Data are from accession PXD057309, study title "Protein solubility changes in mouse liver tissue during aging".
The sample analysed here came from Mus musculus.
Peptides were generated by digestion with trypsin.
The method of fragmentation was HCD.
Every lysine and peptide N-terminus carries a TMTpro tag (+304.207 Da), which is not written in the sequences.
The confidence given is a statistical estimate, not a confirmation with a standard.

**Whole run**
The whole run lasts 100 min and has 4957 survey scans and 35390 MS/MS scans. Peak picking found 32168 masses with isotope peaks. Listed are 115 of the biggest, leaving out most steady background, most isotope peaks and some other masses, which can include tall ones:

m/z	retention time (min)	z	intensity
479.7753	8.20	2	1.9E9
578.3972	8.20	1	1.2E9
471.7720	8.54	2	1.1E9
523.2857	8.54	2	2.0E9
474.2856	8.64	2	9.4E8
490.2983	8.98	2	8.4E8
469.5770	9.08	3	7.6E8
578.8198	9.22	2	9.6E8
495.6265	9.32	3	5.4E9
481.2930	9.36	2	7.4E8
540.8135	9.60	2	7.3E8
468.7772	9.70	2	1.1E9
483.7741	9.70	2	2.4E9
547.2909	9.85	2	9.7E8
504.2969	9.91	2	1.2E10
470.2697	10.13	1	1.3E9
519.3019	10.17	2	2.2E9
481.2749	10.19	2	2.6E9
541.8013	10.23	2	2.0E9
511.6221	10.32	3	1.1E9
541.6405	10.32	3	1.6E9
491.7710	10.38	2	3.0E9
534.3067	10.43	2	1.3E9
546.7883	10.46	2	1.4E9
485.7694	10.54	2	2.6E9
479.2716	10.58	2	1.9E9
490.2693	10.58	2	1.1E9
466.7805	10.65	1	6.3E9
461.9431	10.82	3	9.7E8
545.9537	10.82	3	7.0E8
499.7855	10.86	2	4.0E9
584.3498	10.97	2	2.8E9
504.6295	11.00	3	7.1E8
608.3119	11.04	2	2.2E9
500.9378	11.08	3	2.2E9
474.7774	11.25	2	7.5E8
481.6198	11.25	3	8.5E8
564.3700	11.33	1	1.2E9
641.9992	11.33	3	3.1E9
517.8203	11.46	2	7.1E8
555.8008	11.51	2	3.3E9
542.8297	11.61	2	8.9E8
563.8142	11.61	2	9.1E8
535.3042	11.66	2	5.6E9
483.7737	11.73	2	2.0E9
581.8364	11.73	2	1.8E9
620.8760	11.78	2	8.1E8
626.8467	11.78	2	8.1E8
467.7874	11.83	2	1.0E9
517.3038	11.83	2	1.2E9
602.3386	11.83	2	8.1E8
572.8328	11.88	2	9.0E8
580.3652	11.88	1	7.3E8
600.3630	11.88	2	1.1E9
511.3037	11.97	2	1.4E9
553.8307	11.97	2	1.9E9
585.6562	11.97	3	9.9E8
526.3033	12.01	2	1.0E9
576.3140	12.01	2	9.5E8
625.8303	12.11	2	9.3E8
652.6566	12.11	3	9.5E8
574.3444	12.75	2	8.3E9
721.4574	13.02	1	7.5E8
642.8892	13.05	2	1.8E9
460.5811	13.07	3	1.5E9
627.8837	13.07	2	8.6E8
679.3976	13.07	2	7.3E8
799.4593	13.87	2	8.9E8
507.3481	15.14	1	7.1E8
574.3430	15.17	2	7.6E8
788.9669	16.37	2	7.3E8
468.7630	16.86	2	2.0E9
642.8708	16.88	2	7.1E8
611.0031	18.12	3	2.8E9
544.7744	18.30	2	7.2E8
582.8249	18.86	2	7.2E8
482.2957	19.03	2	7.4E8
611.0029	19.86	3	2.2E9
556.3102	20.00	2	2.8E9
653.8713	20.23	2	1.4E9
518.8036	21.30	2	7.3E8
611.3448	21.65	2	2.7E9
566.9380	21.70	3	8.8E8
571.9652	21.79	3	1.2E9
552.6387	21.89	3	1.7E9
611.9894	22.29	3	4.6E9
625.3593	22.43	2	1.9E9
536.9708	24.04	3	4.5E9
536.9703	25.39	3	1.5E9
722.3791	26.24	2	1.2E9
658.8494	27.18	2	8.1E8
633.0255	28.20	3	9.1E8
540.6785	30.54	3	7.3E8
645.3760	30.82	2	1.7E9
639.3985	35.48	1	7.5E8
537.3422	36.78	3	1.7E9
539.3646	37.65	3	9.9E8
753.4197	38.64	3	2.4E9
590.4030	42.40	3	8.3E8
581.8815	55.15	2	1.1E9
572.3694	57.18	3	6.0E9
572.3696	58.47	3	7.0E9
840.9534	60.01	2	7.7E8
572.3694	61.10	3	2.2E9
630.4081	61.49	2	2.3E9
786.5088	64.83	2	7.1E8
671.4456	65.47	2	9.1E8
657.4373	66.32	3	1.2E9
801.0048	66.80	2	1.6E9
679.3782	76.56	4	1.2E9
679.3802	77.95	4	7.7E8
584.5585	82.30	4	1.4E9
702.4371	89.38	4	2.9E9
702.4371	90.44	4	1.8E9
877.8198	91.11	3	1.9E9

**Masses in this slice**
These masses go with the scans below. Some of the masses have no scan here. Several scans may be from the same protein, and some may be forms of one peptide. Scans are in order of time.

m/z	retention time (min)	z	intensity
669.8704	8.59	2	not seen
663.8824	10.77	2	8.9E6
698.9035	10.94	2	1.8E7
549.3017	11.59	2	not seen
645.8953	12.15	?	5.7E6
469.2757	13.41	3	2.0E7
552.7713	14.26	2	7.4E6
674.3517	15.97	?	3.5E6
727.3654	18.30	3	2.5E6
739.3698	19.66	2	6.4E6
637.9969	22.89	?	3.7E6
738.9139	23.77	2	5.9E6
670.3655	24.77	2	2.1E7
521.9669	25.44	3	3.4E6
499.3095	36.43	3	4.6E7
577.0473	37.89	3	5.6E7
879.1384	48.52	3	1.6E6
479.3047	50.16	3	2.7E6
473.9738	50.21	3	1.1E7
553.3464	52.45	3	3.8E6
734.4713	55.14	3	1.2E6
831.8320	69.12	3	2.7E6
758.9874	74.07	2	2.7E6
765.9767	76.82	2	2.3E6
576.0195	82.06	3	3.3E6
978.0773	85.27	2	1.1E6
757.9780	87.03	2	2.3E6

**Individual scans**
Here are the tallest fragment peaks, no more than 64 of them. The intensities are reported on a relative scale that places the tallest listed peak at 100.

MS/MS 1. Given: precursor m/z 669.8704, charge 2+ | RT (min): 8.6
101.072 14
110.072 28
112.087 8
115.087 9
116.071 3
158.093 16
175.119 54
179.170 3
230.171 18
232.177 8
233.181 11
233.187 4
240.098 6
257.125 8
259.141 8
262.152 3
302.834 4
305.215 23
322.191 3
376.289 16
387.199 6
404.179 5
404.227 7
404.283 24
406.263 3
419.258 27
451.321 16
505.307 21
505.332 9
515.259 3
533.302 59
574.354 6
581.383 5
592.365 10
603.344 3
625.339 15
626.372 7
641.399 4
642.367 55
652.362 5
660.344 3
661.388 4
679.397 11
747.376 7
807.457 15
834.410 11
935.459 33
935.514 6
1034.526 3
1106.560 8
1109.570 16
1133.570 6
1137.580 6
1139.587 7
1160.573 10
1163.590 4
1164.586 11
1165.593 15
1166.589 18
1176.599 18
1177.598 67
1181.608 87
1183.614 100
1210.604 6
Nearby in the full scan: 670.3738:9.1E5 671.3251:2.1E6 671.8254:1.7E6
First choice: VTSSQQQTR - 99%
Explained peaks: 101.072: immonium Q, 112.087: immonium R-NH3, 158.093: y_1-NH3, 175.119: y_1, 259.141: y_2-NH3, 305.215: tag ion, 376.289: a_1, 387.199: y_3-NH3, 404.179: int TSSQ, 404.227: y_3, 404.283: b_1, 505.332: b_2, 515.259: y_4-NH3, 574.354: b_3-H2O, 592.365: b_3, 660.344: y_5, 661.388: b_4-H2O, 679.397: b_4, 747.376: y_6, 807.457: b_5, 834.410: y_7, 935.459: y_8, 935.514: b_6

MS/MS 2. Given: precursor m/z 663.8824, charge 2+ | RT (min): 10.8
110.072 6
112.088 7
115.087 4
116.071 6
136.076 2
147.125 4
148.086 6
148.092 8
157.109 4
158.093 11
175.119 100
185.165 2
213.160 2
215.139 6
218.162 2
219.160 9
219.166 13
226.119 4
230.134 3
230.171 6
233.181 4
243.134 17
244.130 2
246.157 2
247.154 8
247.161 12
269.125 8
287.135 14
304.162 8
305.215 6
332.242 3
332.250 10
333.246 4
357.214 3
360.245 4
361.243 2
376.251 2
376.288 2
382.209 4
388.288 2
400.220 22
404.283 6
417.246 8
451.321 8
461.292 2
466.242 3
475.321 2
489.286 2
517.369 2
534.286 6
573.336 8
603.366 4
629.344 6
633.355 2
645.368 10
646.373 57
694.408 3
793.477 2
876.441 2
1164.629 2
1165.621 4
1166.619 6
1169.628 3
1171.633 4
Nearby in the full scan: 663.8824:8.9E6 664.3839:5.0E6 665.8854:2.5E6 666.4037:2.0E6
First choice: NDVGGEK - 80%
Explained peaks: 305.215: tag ion, 451.321: y_1, 534.286: b_2, 633.355: b_3, 694.408: y_4, 793.477: y_5, 876.441: b_6

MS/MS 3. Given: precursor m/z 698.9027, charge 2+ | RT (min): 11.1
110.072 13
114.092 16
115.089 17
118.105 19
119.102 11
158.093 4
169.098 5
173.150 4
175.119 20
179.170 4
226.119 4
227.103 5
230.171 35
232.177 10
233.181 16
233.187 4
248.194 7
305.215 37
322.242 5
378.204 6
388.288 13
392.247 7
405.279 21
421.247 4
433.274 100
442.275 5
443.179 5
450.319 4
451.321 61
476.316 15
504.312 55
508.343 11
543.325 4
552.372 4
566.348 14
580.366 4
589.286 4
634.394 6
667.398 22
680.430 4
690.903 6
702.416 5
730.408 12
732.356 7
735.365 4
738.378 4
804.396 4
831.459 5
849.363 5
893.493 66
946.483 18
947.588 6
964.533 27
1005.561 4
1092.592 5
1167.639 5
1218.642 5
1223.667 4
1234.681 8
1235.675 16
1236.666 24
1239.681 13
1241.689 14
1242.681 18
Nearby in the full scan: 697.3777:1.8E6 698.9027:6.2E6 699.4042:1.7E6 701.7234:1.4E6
First choice: QAPETDK - 98%
Explained peaks: 169.098: int AP, 227.103: int PE, 305.215: tag ion, 405.279: a_1, 433.274: b_1, 443.179: int PETD, 451.321: y_1, 476.316: a_2, 504.312: b_2, 566.348: y_2, 667.398: y_3, 702.416: a_4, 730.408: b_4, 831.459: b_5, 893.493: y_5, 946.483: b_6, 964.533: y_6

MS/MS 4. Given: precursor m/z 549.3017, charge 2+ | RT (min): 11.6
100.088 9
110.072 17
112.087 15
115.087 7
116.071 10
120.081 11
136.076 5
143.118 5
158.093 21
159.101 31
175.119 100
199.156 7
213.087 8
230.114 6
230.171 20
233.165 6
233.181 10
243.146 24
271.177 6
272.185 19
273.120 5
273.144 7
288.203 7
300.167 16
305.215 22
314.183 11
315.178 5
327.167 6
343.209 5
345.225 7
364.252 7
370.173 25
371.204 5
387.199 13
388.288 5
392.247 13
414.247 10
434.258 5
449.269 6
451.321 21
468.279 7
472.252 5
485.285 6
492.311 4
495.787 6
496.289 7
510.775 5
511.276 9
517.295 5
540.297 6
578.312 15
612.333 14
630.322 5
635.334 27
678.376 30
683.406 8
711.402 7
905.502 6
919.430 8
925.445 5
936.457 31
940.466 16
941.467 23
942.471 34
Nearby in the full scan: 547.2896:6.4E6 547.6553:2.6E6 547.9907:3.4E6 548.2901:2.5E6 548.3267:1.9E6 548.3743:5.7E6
First choice: YSGVPDR - 90%
Explained peaks: 112.087: immonium R-NH3, 136.076: immonium Y, 158.093: y_1-NH3, 175.119: y_1, 273.120: y_2-NH3, 305.215: tag ion, 370.173: y_3-NH3, 387.199: y_3, 468.279: b_1, 540.297: p-H2O²⁺, 612.333: b_3, 630.322: y_6, 683.406: a_4, 711.402: b_4

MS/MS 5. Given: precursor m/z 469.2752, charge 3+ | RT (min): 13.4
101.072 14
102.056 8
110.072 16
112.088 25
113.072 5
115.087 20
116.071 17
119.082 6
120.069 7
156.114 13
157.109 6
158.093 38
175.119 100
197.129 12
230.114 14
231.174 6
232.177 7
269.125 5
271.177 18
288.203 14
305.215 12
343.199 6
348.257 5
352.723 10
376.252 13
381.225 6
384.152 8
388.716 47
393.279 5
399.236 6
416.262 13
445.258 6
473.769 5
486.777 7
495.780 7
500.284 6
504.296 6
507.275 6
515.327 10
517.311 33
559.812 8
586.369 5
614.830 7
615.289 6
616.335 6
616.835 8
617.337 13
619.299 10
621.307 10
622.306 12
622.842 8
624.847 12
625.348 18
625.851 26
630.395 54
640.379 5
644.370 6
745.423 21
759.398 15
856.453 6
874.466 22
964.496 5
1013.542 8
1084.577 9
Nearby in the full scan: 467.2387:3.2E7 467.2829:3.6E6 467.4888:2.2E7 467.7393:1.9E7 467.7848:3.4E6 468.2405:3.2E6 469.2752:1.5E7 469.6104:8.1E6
First choice: AREDITQLR - 99%
Explained peaks: 101.072: immonium Q, 102.056: immonium E, 112.088: immonium R-NH3, 157.109: y_1-H2O, 158.093: y_1-NH3, 175.119: y_1, 230.114: int TQ, 271.177: y_2-NH3, 288.203: y_2, 305.215: tag ion, 343.199: int ITQ, 348.257: a_1, 376.252: b_1, 388.716: b_4²⁺, 399.236: y_3-NH3, 416.262: y_3, 445.258: b_5²⁺, 486.777: b_6-H2O²⁺, 495.780: b_6²⁺, 500.284: y_4-NH3, 507.275: y_8-NH3²⁺, 515.327: b_2-NH3, 517.311: y_4, 559.812: b_7²⁺, 630.395: y_5, 644.370: b_3-NH3, 745.423: y_6, 759.398: b_4-NH3, 856.453: y_7-H2O, 874.466: y_7, 1013.542: y_8-NH3

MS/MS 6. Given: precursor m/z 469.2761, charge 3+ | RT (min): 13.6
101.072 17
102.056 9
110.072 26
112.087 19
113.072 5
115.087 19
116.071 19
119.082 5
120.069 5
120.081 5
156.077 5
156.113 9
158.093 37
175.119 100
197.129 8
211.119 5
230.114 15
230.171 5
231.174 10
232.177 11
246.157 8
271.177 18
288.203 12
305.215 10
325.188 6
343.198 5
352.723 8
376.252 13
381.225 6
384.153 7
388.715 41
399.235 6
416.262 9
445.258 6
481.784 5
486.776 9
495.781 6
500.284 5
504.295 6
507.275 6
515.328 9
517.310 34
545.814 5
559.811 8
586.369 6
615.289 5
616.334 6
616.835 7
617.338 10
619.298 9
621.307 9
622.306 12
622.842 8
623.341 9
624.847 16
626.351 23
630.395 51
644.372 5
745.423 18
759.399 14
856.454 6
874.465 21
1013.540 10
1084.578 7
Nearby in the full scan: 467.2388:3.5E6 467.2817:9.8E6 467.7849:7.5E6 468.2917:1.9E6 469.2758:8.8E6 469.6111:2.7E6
The same precursor as scan 5 and at about the same time. Recurring here: scan 5's b_7²⁺, y_1, y_2, y_3, y_4, y_5, y_6 and y_7.
First choice: AREDITQLR - 99%
Explained peaks: 101.072: immonium Q, 102.056: immonium E, 112.087: immonium R-NH3, 158.093: y_1-NH3, 175.119: y_1, 230.114: int TQ, 271.177: y_2-NH3, 288.203: y_2, 305.215: tag ion, 325.188: int ITQ-H2O, 343.198: int ITQ, 376.252: b_1, 388.715: b_4²⁺, 399.235: y_3-NH3, 416.262: y_3, 445.258: b_5²⁺, 486.776: b_6-H2O²⁺, 495.781: b_6²⁺, 500.284: y_4-NH3, 507.275: y_8-NH3²⁺, 515.328: b_2-NH3, 517.310: y_4, 559.811: b_7²⁺, 630.395: y_5, 644.372: b_3-NH3, 745.423: y_6, 759.399: b_4-NH3, 856.454: y_7-H2O, 874.465: y_7, 1013.540: y_8-NH3

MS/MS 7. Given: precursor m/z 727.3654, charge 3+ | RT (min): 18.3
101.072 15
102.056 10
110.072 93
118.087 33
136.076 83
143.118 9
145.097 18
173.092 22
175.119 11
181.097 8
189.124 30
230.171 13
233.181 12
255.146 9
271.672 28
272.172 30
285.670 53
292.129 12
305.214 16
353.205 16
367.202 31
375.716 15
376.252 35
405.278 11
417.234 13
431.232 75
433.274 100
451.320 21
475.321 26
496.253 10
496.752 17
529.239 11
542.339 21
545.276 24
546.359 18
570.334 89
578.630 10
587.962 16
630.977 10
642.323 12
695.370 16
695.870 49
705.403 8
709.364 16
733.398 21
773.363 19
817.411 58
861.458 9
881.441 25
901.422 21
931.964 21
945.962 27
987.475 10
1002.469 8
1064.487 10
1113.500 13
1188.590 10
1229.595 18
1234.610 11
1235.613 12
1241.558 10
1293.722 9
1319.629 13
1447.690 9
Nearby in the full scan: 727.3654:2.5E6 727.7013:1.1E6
First choice: QHYQMIQREDQETAV - 99%
Explained peaks: 101.072: immonium Q, 102.056: immonium E, 110.072: immonium H, 118.087: y_1, 136.076: immonium Y, 145.097: int TA-CO, 173.092: int TA, 189.124: y_2, 285.670: b_2²⁺, 292.129: int YQ, 305.214: tag ion, 367.202: b_3²⁺, 405.278: a_1, 431.232: b_4²⁺, 433.274: b_1, 496.752: b_5²⁺, 529.239: int QRED, 542.339: a_2, 570.334: b_2, 695.370: b_8²⁺, 705.403: a_3, 733.398: b_3, 817.411: b_10²⁺, 861.458: b_4, 881.441: b_11²⁺, 945.962: b_12²⁺, 987.475: b_13-H2O²⁺, 1188.590: y_10, 1319.629: y_11, 1447.690: y_12

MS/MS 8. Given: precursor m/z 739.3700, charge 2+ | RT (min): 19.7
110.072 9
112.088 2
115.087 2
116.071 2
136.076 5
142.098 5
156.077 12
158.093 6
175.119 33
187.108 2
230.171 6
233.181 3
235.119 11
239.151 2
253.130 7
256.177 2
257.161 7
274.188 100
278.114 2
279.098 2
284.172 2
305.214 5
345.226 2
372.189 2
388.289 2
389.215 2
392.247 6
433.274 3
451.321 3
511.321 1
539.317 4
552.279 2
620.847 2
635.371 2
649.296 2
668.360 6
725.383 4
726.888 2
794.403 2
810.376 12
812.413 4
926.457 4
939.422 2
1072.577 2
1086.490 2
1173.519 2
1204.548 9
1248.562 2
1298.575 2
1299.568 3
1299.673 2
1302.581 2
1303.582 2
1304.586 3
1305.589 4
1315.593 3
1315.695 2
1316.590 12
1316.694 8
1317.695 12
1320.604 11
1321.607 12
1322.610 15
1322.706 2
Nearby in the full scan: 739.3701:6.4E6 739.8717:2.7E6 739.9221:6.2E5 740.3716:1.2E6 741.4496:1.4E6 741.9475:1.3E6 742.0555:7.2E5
First choice: SFEGSNYDVR - 99%
Explained peaks: 112.088: immonium R-NH3, 136.076: immonium Y, 158.093: y_1-NH3, 175.119: y_1, 256.177: y_2-H2O, 257.161: y_2-NH3, 274.188: y_2, 278.114: int NY, 279.098: int YD, 305.214: tag ion, 372.189: y_3-NH3, 389.215: y_3, 392.247: b_1, 511.321: a_2, 539.317: b_2, 552.279: y_4, 649.296: y_5-NH3, 668.360: b_3, 725.383: b_4, 794.403: b_5-H2O, 810.376: y_7, 812.413: b_5, 926.457: b_6, 939.422: y_8, 1086.490: y_9, 1204.548: b_8

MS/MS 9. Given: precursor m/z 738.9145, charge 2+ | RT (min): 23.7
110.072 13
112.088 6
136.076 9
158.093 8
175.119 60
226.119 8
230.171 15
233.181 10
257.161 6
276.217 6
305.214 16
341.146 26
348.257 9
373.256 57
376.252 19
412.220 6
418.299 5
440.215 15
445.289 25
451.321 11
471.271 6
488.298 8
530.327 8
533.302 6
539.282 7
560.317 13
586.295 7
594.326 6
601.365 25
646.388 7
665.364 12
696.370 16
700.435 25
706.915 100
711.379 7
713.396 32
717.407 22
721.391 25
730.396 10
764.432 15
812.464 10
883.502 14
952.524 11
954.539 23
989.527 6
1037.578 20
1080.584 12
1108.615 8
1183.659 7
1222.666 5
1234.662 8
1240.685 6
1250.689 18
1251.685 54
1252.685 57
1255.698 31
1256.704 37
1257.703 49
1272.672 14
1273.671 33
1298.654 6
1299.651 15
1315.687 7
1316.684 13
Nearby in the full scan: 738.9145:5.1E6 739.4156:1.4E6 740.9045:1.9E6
First choice: AM(+15.99)AAVPQDVVR - 99%
Explained peaks: 112.088: immonium R-NH3, 158.093: y_1-NH3, 175.119: y_1, 257.161: y_2-NH3, 305.214: tag ion, 341.146: int PQD, 348.257: a_1, 373.256: y_3, 376.252: b_1, 440.215: int VPQD, 530.327: b_3-CH4SO, 539.282: int PQDVV, 594.326: b_3, 601.365: b_4-CH4SO, 665.364: b_4, 696.370: y_6-NH3, 700.435: b_5-CH4SO, 706.915: p-CH4SO²⁺, 713.396: y_6, 730.396: p-NH3²⁺, 764.432: b_5, 812.464: y_7, 883.502: y_8, 954.539: y_9, 1037.578: y_10-CH4SO

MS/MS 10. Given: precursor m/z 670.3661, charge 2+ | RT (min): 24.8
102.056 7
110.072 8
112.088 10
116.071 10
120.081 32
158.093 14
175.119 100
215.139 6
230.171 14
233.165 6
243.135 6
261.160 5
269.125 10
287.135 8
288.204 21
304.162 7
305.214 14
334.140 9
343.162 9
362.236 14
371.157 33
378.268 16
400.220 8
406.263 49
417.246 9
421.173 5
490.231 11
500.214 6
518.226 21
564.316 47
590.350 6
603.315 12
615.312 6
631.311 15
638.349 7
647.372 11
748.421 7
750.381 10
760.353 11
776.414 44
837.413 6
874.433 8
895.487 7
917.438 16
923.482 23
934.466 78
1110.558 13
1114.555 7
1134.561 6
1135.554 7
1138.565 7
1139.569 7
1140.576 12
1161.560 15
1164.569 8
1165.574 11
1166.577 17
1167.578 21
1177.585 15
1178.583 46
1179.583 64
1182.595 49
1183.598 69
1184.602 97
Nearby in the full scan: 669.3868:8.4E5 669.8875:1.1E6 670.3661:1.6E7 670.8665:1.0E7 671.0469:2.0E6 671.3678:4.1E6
First choice: TPSGEFLER - 99%
Explained peaks: 102.056: immonium E, 112.088: immonium R-NH3, 120.081: immonium F, 158.093: y_1-NH3, 175.119: y_1, 287.135: y_2-NH3, 304.162: y_2, 305.214: tag ion, 334.140: int GEF, 371.157: int PSGE, 378.268: a_1, 400.220: y_3-NH3, 406.263: b_1, 417.246: y_3, 421.173: int SGEF, 518.226: int PSGEF, 564.316: y_4, 590.350: b_3, 631.311: int PSGEFL, 647.372: b_4, 748.421: a_5, 750.381: y_6, 776.414: b_5, 837.413: y_7, 895.487: a_6, 917.438: y_8-NH3, 923.482: b_6, 934.466: y_8

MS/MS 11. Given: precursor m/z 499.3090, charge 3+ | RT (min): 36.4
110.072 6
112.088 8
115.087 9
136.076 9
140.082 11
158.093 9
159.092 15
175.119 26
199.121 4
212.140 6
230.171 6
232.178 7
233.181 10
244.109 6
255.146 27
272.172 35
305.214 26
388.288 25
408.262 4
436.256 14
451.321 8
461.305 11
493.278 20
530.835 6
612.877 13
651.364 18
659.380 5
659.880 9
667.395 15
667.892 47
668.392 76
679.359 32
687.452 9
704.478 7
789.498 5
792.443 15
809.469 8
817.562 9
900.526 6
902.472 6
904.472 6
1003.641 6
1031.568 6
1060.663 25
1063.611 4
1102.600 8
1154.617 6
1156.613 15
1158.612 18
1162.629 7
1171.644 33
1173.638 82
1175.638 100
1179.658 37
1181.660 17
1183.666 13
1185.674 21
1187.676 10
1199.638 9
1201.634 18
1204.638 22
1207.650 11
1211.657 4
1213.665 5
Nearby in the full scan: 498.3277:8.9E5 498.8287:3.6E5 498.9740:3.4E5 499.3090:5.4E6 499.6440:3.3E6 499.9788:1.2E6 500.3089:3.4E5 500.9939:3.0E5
First choice: MGWIKPR - 99%
Explained peaks: 112.088: immonium R-NH3, 158.093: y_1-NH3, 159.092: immonium W, 175.119: y_1, 255.146: y_2-NH3, 272.172: y_2, 305.214: tag ion, 408.262: a_1, 436.256: b_1, 493.278: b_2, 530.835: y_6²⁺, 612.877: b_5²⁺, 651.364: a_3, 679.359: b_3, 687.452: y_3-NH3, 704.478: y_3, 789.498: int GWIK, 792.443: b_4, 817.562: y_4, 1003.641: y_5, 1060.663: y_6

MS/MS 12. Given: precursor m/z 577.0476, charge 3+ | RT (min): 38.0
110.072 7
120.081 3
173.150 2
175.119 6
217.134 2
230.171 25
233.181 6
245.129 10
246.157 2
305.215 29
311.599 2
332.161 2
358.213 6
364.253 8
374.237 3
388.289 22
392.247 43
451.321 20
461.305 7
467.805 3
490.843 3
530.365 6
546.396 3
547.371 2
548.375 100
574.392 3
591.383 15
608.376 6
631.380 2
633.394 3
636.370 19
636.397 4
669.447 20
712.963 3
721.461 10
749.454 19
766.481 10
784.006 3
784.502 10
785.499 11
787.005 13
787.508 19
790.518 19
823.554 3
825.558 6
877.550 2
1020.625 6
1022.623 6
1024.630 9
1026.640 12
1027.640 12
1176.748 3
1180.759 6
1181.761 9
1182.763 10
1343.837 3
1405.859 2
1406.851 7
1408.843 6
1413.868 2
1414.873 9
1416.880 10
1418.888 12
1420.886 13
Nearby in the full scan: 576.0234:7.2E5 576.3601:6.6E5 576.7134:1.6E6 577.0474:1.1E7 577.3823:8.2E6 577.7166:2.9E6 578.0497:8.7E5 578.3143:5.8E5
First choice: SPFLKPK - 99%
Explained peaks: 120.081: immonium F, 217.134: int PF-CO, 245.129: int PF, 305.215: tag ion, 358.213: int PFL, 364.253: a_1, 392.247: b_1, 451.321: y_1, 461.305: a_2, 490.843: y_3²⁺, 530.365: y_2-H2O, 546.396: int LK, 548.375: y_2, 591.383: b_5²⁺, 608.376: a_3, 636.370: b_3, 669.447: y_6²⁺, 721.461: a_4, 749.454: b_4, 790.518: int PFLK, 1181.761: b_5, 1182.763: b_5 iso1

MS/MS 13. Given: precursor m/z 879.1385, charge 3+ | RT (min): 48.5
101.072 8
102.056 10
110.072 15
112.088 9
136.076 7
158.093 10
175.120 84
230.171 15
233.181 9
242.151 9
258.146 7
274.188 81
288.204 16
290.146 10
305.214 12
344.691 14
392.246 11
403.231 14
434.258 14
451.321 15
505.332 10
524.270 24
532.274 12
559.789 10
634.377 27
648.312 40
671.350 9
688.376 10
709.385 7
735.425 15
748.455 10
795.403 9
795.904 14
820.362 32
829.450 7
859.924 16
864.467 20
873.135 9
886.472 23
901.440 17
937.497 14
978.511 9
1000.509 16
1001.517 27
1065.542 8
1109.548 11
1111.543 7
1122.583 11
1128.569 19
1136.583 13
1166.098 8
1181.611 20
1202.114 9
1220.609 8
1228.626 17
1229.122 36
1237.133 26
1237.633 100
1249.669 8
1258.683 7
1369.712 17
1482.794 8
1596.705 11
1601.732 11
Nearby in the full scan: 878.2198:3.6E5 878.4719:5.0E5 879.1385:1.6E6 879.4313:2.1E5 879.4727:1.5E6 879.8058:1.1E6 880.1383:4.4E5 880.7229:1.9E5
First choice: SLETENSALQLQVTEREEVR - 99%
Explained peaks: 101.072: immonium Q, 102.056: immonium E, 112.088: immonium R-NH3, 158.093: y_1-NH3, 175.120: y_1, 242.151: int LQ, 274.188: y_2, 305.214: tag ion, 344.691: y_5²⁺, 392.246: b_1, 403.231: y_3, 505.332: b_2, 532.274: y_4, 634.377: b_3, 671.350: y_5-NH3, 688.376: y_5, 735.425: b_4, 829.450: y_14²⁺, 864.467: b_5, 873.135: p-H2O³⁺, 886.472: y_15²⁺, 901.440: y_7-NH3, 978.511: b_6, 1000.509: y_8-NH3, 1001.517: y_17²⁺, 1065.542: b_7, 1122.583: y_19²⁺, 1128.569: y_9-NH3, 1136.583: b_8, 1181.611: b_18²⁺, 1249.669: b_9, 1258.683: y_10, 1369.712: y_11-NH3, 1482.794: y_12-NH3

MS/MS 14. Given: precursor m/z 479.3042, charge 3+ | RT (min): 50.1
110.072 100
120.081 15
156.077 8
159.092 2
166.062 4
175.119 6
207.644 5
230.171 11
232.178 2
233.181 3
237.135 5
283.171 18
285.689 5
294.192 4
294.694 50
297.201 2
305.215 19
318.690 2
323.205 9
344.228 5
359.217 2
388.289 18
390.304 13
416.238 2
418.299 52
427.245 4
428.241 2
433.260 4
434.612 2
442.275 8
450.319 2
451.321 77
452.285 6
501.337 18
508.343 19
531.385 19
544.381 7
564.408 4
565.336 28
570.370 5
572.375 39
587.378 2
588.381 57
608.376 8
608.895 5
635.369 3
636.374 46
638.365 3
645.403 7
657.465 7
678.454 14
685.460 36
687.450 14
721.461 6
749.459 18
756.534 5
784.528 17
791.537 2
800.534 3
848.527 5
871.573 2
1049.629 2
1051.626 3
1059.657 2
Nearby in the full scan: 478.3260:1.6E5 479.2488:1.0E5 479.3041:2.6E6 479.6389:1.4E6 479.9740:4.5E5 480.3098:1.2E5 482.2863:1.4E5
First choice: LM(+15.99)ALVHK - 99%
Explained peaks: 110.072: immonium H, 237.135: int VH, 294.694: y_2²⁺, 305.215: tag ion, 344.228: y_3²⁺, 390.304: a_1, 418.299: b_1, 451.321: y_1, 501.337: b_2-CH4SO, 565.336: b_2, 570.370: y_2-H2O, 572.375: b_3-CH4SO, 588.381: y_2, 608.376: a_3, 636.374: b_3, 685.460: b_4-CH4SO, 687.450: y_3, 721.461: a_4, 749.459: b_4, 784.528: b_5-CH4SO, 800.534: y_4, 848.527: b_5, 871.573: y_5

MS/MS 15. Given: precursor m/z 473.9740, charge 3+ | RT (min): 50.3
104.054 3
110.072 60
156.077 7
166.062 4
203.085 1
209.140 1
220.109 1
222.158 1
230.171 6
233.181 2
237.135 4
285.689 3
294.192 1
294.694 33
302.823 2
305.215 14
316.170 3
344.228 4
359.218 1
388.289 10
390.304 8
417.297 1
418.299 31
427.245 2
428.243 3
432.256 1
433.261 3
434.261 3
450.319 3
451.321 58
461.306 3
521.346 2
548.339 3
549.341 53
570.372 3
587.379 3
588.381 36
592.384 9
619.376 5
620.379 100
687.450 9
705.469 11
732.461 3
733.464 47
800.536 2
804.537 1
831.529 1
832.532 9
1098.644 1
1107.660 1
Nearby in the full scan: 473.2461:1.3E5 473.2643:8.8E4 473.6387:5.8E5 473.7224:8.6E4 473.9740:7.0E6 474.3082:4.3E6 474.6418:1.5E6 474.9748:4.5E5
Against scan 14, this peptide measures about 15.99 Da lighter. Shared peaks include that scan's b_1, y_1, y_2, y_2²⁺, y_3, y_3²⁺ and y_4. Moved by the same mass: scan 14's b_2 to 549.341, b_3 to 620.379, b_4 to 733.464, b_5 to 832.532.
First choice: LMALVHK - 99%
Explained peaks: 104.054: immonium M, 110.072: immonium H, 203.085: int MA, 209.140: int VH-CO, 237.135: int VH, 294.694: y_2²⁺, 305.215: tag ion, 316.170: int MAL, 344.228: y_3²⁺, 390.304: a_1, 418.299: b_1, 451.321: y_1, 521.346: a_2, 549.341: b_2, 570.372: y_2-H2O, 588.381: y_2, 592.384: a_3, 620.379: b_3, 687.450: y_3, 705.469: a_4, 733.464: b_4, 800.536: y_4, 804.537: a_5, 832.532: b_5

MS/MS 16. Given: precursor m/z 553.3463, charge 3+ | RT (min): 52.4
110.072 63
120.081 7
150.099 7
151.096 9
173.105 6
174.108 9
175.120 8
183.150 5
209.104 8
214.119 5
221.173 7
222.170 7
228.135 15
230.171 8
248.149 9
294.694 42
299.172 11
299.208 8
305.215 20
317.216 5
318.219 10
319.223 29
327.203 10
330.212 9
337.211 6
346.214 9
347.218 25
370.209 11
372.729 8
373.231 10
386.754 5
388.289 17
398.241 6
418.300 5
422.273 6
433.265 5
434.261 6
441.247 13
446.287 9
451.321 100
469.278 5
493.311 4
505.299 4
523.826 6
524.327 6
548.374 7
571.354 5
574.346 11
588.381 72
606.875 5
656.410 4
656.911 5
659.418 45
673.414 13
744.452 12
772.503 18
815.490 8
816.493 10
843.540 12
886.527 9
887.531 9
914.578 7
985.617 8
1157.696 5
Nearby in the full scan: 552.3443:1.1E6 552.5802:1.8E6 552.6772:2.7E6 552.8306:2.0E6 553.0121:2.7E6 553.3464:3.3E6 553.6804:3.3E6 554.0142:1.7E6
First choice: unknown

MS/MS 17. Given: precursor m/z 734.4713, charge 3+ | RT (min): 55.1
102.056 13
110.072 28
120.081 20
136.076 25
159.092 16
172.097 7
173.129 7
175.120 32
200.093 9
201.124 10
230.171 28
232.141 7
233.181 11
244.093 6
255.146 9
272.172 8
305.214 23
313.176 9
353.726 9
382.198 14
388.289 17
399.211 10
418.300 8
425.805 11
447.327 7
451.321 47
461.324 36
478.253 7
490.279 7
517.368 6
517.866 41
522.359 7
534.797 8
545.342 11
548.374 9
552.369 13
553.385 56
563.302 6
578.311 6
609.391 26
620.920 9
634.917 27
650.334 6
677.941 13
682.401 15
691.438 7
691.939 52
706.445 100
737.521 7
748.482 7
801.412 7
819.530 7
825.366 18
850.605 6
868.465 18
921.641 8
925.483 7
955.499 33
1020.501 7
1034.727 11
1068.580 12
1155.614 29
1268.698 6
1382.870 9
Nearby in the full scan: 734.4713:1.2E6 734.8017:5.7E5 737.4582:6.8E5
First choice: KIAIAYNLPGTK - 99%
Explained peaks: 136.076: immonium Y, 305.214: tag ion, 353.726: y_4²⁺, 425.805: b_2²⁺, 451.321: y_1, 461.324: b_3²⁺, 517.866: b_4²⁺, 552.369: y_2, 553.385: b_5²⁺, 609.391: y_3, 634.917: b_6²⁺, 691.939: b_7²⁺, 706.445: y_4, 737.521: b_1, 748.482: b_8²⁺, 819.530: y_5, 850.605: b_2, 921.641: b_3, 1034.727: b_4, 1382.870: b_7

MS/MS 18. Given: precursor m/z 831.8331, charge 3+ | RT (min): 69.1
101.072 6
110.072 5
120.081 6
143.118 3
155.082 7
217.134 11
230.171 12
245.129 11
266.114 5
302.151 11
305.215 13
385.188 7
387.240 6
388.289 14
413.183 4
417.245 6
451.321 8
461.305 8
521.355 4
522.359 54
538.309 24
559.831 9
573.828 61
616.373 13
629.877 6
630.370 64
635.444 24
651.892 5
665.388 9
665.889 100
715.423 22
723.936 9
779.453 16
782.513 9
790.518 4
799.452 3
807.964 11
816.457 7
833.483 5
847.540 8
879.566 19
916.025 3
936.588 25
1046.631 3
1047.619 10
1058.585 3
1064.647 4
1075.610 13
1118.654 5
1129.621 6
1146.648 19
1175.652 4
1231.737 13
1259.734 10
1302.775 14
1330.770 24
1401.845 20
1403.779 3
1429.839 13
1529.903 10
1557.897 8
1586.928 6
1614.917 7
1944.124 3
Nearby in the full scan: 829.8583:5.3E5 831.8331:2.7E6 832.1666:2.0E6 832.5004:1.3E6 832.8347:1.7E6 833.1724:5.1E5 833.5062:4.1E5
First choice: GSRVEIEAIAVQGPFIKA - 99%
Explained peaks: 101.072: immonium Q, 120.081: immonium F, 155.082: int GP, 217.134: int PF-CO, 245.129: int PF, 302.151: int GPF, 305.215: tag ion, 417.245: b_5²⁺, 522.359: y_2, 538.309: b_7²⁺, 573.828: b_8²⁺, 630.370: b_9²⁺, 635.444: y_3, 665.889: b_10²⁺, 715.423: b_11²⁺, 779.453: b_12²⁺, 782.513: y_4, 790.518: int PFIK, 799.452: b_13-NH3²⁺, 807.964: b_13²⁺, 816.457: b_5-NH3, 833.483: b_5, 879.566: y_5, 936.588: y_6, 1047.619: y_7-NH3, 1058.585: b_7-NH3, 1064.647: y_7, 1075.610: b_7, 1118.654: a_8, 1129.621: b_8-NH3, 1146.648: b_8, 1231.737: a_9, 1259.734: b_9, 1302.775: a_10, 1330.770: b_10, 1401.845: y_11-NH3, 1429.839: b_11, 1529.903: y_12-H2O, 1557.897: b_12, 1586.928: a_13, 1614.917: b_13

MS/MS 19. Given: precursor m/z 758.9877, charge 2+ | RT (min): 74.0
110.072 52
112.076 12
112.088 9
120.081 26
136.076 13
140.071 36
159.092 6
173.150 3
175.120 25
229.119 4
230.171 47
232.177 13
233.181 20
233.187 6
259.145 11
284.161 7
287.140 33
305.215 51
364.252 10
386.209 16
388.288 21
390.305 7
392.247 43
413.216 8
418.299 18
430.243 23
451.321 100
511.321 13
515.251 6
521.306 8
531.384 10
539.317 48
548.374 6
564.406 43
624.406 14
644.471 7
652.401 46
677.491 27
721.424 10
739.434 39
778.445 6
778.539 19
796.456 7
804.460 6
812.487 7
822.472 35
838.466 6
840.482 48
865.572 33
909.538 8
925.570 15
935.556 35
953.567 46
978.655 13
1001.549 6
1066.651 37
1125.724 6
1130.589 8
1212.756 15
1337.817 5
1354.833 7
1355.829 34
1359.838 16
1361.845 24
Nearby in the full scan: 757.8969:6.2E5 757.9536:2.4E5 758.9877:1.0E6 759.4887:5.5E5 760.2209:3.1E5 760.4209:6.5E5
First choice: SFLSTLIK - 99%
Explained peaks: 120.081: immonium F, 305.215: tag ion, 364.252: a_1, 392.247: b_1, 451.321: y_1, 511.321: a_2, 521.306: b_2-H2O, 539.317: b_2, 564.406: y_2, 624.406: a_3, 652.401: b_3, 677.491: y_3, 721.424: b_4-H2O, 739.434: b_4, 778.539: y_4, 812.487: a_5, 822.472: b_5-H2O, 840.482: b_5, 865.572: y_5, 925.570: a_6, 935.556: b_6-H2O, 953.567: b_6, 978.655: y_6, 1066.651: b_7, 1125.724: y_7

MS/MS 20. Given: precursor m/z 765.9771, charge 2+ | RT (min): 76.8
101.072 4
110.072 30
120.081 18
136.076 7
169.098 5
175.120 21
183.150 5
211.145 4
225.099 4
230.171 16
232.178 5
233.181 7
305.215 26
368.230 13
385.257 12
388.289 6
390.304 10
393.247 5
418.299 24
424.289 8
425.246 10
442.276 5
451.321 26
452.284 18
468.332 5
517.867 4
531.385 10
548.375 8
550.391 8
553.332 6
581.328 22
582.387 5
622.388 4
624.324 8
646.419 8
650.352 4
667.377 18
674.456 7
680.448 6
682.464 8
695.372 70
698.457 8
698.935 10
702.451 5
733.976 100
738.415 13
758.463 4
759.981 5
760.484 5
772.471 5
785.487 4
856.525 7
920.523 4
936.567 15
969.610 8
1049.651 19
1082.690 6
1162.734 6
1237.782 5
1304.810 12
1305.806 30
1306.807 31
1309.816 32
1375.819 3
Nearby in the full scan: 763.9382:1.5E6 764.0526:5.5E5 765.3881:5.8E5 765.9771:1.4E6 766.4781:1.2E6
First choice: LIGNM(+15.99)ALLPLR - 90%
Explained peaks: 175.120: y_1, 305.215: tag ion, 368.230: y_3-NH3, 385.257: y_3, 390.304: a_1, 418.299: b_1, 531.385: b_2, 674.456: a_4, 682.464: y_6, 702.451: b_4, 733.976: p-CH4SO²⁺, 785.487: b_5-CH4SO, 856.525: b_6-CH4SO, 920.523: b_6, 936.567: y_9-CH4SO, 969.610: b_7-CH4SO, 1049.651: y_10-CH4SO, 1082.690: b_8-CH4SO

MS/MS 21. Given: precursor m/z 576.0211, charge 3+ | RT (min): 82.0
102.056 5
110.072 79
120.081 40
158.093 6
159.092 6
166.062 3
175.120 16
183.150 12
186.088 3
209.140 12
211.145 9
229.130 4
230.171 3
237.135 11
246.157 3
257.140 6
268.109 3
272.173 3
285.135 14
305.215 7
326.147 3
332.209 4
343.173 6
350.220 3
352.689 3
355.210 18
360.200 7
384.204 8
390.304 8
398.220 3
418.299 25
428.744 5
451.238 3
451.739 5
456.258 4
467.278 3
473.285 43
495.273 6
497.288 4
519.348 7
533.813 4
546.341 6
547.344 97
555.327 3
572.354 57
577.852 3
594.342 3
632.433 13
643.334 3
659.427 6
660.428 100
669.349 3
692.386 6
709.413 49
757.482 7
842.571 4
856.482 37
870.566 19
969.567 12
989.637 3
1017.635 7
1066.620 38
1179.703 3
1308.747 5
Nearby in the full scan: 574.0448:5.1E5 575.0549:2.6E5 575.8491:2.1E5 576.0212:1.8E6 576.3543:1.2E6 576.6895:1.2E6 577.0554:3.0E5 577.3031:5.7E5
First choice: IEIPLFHVLNAR - 99%
Explained peaks: 102.056: immonium E, 110.072: immonium H, 120.081: immonium F, 158.093: y_1-NH3, 175.120: y_1, 183.150: int IP-CO, 186.088: int NA, 209.140: int HV-CO, 211.145: int IP, 229.130: y_2-NH3, 237.135: int HV, 246.157: y_2, 257.140: int FH-CO, 285.135: int FH, 305.215: tag ion, 343.173: y_3-NH3, 350.220: int HVL, 355.210: y_6²⁺, 360.200: y_3, 384.204: int FHV, 390.304: a_1, 398.220: int LFH, 418.299: b_1, 428.744: y_7²⁺, 456.258: y_4-NH3, 473.285: y_4, 495.273: int PLFH, 497.288: int LFHV, 519.348: a_2, 533.813: y_9²⁺, 547.344: b_2, 555.327: y_5-NH3, 572.354: y_5, 577.852: b_7²⁺, 594.342: int PLFHV, 632.433: a_3, 660.428: b_3, 692.386: y_6-NH3, 709.413: y_6, 757.482: b_4, 842.571: a_5, 856.482: y_7, 870.566: b_5, 969.567: y_8, 989.637: a_6, 1017.635: b_6, 1066.620: y_9, 1179.703: y_10, 1308.747: y_11

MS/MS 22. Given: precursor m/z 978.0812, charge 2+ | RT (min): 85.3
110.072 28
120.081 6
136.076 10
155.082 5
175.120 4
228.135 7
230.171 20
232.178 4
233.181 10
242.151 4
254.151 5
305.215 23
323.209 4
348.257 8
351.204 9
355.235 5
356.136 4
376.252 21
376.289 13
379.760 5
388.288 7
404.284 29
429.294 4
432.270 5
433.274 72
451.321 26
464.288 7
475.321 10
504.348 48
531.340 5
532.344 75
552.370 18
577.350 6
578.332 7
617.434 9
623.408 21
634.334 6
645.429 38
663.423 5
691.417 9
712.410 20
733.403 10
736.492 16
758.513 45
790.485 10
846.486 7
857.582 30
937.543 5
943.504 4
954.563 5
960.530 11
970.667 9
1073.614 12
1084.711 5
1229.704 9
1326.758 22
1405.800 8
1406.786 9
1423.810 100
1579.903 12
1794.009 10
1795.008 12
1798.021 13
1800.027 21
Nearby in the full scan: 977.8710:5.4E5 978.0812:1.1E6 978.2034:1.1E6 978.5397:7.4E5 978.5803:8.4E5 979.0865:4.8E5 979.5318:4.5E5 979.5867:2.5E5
First choice: AGVPPGVINIVFGTGPR - 99%
Explained peaks: 120.081: immonium F, 155.082: int PG, 175.120: y_1, 228.135: int IN, 254.151: int GVP, 305.215: tag ion, 348.257: a_1, 351.204: int GVPP, 376.252: b_1, 433.274: b_2, 464.288: int PPGVI, 504.348: a_3, 532.344: b_3, 578.332: y_11-NH3²⁺, 634.334: y_6, 712.410: y_14²⁺, 733.403: y_7, 846.486: y_8, 943.504: y_9-NH3, 960.530: y_9, 1073.614: y_10, 1229.704: y_12, 1326.758: y_13, 1405.800: y_14-H2O, 1406.786: y_14-NH3, 1423.810: y_14, 1579.903: y_16

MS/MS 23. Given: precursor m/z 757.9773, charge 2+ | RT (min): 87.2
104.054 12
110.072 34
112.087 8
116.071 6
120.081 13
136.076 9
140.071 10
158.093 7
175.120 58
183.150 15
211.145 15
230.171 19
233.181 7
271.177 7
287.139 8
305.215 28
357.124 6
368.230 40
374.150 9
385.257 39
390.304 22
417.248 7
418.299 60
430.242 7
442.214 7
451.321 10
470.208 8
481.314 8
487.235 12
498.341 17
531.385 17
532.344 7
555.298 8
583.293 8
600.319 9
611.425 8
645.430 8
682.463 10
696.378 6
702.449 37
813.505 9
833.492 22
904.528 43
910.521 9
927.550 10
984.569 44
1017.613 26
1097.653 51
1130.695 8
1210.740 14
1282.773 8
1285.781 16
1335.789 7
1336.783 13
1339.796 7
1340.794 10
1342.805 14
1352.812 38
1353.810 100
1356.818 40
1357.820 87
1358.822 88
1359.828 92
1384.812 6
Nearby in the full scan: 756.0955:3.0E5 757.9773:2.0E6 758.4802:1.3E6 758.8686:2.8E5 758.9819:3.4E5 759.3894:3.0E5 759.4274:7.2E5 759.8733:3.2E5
Against scan 20, this peptide measures about 16.00 Da lighter. Recurring here: that scan's b_1, b_2, b_4, y_1, y_3 and y_6. Moved by the same mass: that scan's b_6 to 904.528.
First choice: LIGNMALLPLR - 99%
Explained peaks: 104.054: immonium M, 112.087: immonium R-NH3, 158.093: y_1-NH3, 175.120: y_1, 183.150: int LP-CO, 211.145: int LP, 271.177: y_2-NH3, 305.215: tag ion, 368.230: y_3-NH3, 374.150: int GNMA, 385.257: y_3, 390.304: a_1, 418.299: b_1, 481.314: y_4-NH3, 498.341: y_4, 531.385: b_2, 611.425: y_5, 682.463: y_6, 702.449: b_4, 813.505: y_7, 833.492: b_5, 904.528: b_6, 910.521: y_8-NH3, 927.550: y_8, 984.569: y_9, 1017.613: b_7, 1097.653: y_10, 1130.695: b_8

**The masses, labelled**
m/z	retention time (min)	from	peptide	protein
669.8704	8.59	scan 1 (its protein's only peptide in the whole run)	VTSSQQQTR	Pxn (rests on one peptide)
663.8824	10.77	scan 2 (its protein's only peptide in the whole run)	NDVGGEK (uncertain)	Sema4a, if the peptide is right (rests on one peptide)
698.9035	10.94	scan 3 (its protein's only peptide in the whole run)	QAPETDK	Mtdh (rests on one peptide)
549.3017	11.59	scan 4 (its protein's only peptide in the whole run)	YSGVPDR	Ig kappa chain V region Mem5 (P84750) (rests on one peptide)
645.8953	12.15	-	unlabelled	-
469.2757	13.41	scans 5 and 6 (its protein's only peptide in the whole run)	AREDITQLR	Casp8 (rests on one peptide)
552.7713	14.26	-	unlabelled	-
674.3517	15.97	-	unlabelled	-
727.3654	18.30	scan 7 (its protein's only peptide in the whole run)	QHYQMIQREDQETAV	Dgkz (rests on one peptide)
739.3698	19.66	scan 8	SFEGSNYDVR	Heatr5a
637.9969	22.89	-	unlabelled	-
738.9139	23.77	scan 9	AM(+15.99)AAVPQDVVR	Ncln
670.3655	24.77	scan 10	TPSGEFLER	Faf1
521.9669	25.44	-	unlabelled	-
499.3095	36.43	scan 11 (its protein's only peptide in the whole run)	MGWIKPR	Bop1 (rests on one peptide)
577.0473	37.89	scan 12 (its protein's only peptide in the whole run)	SPFLKPK	Fyco1 (rests on one peptide)
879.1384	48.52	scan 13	SLETENSALQLQVTEREEVR	Lmnb1
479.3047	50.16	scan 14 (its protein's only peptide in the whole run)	LM(+15.99)ALVHK	Xpnpep3 (rests on one peptide)
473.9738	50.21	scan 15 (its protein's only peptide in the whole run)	LMALVHK	Xpnpep3 (rests on one peptide)
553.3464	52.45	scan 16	unlabelled	-
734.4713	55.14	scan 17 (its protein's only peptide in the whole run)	KIAIAYNLPGTK	Ptcd2 (rests on one peptide)
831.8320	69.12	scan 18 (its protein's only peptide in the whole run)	GSRVEIEAIAVQGPFIKA	Rida (rests on one peptide)
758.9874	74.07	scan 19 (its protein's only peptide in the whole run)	SFLSTLIK	Taf4 (rests on one peptide)
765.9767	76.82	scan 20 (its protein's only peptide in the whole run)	LIGNM(+15.99)ALLPLR	Arpc3 (rests on one peptide)
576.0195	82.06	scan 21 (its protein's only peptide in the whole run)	IEIPLFHVLNAR	Ankrd13d (or a close relative) (rests on one peptide)
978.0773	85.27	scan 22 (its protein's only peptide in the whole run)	AGVPPGVINIVFGTGPR	Aldh8a1 (rests on one peptide)
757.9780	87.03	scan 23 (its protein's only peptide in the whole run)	LIGNMALLPLR	Arpc3 (rests on one peptide)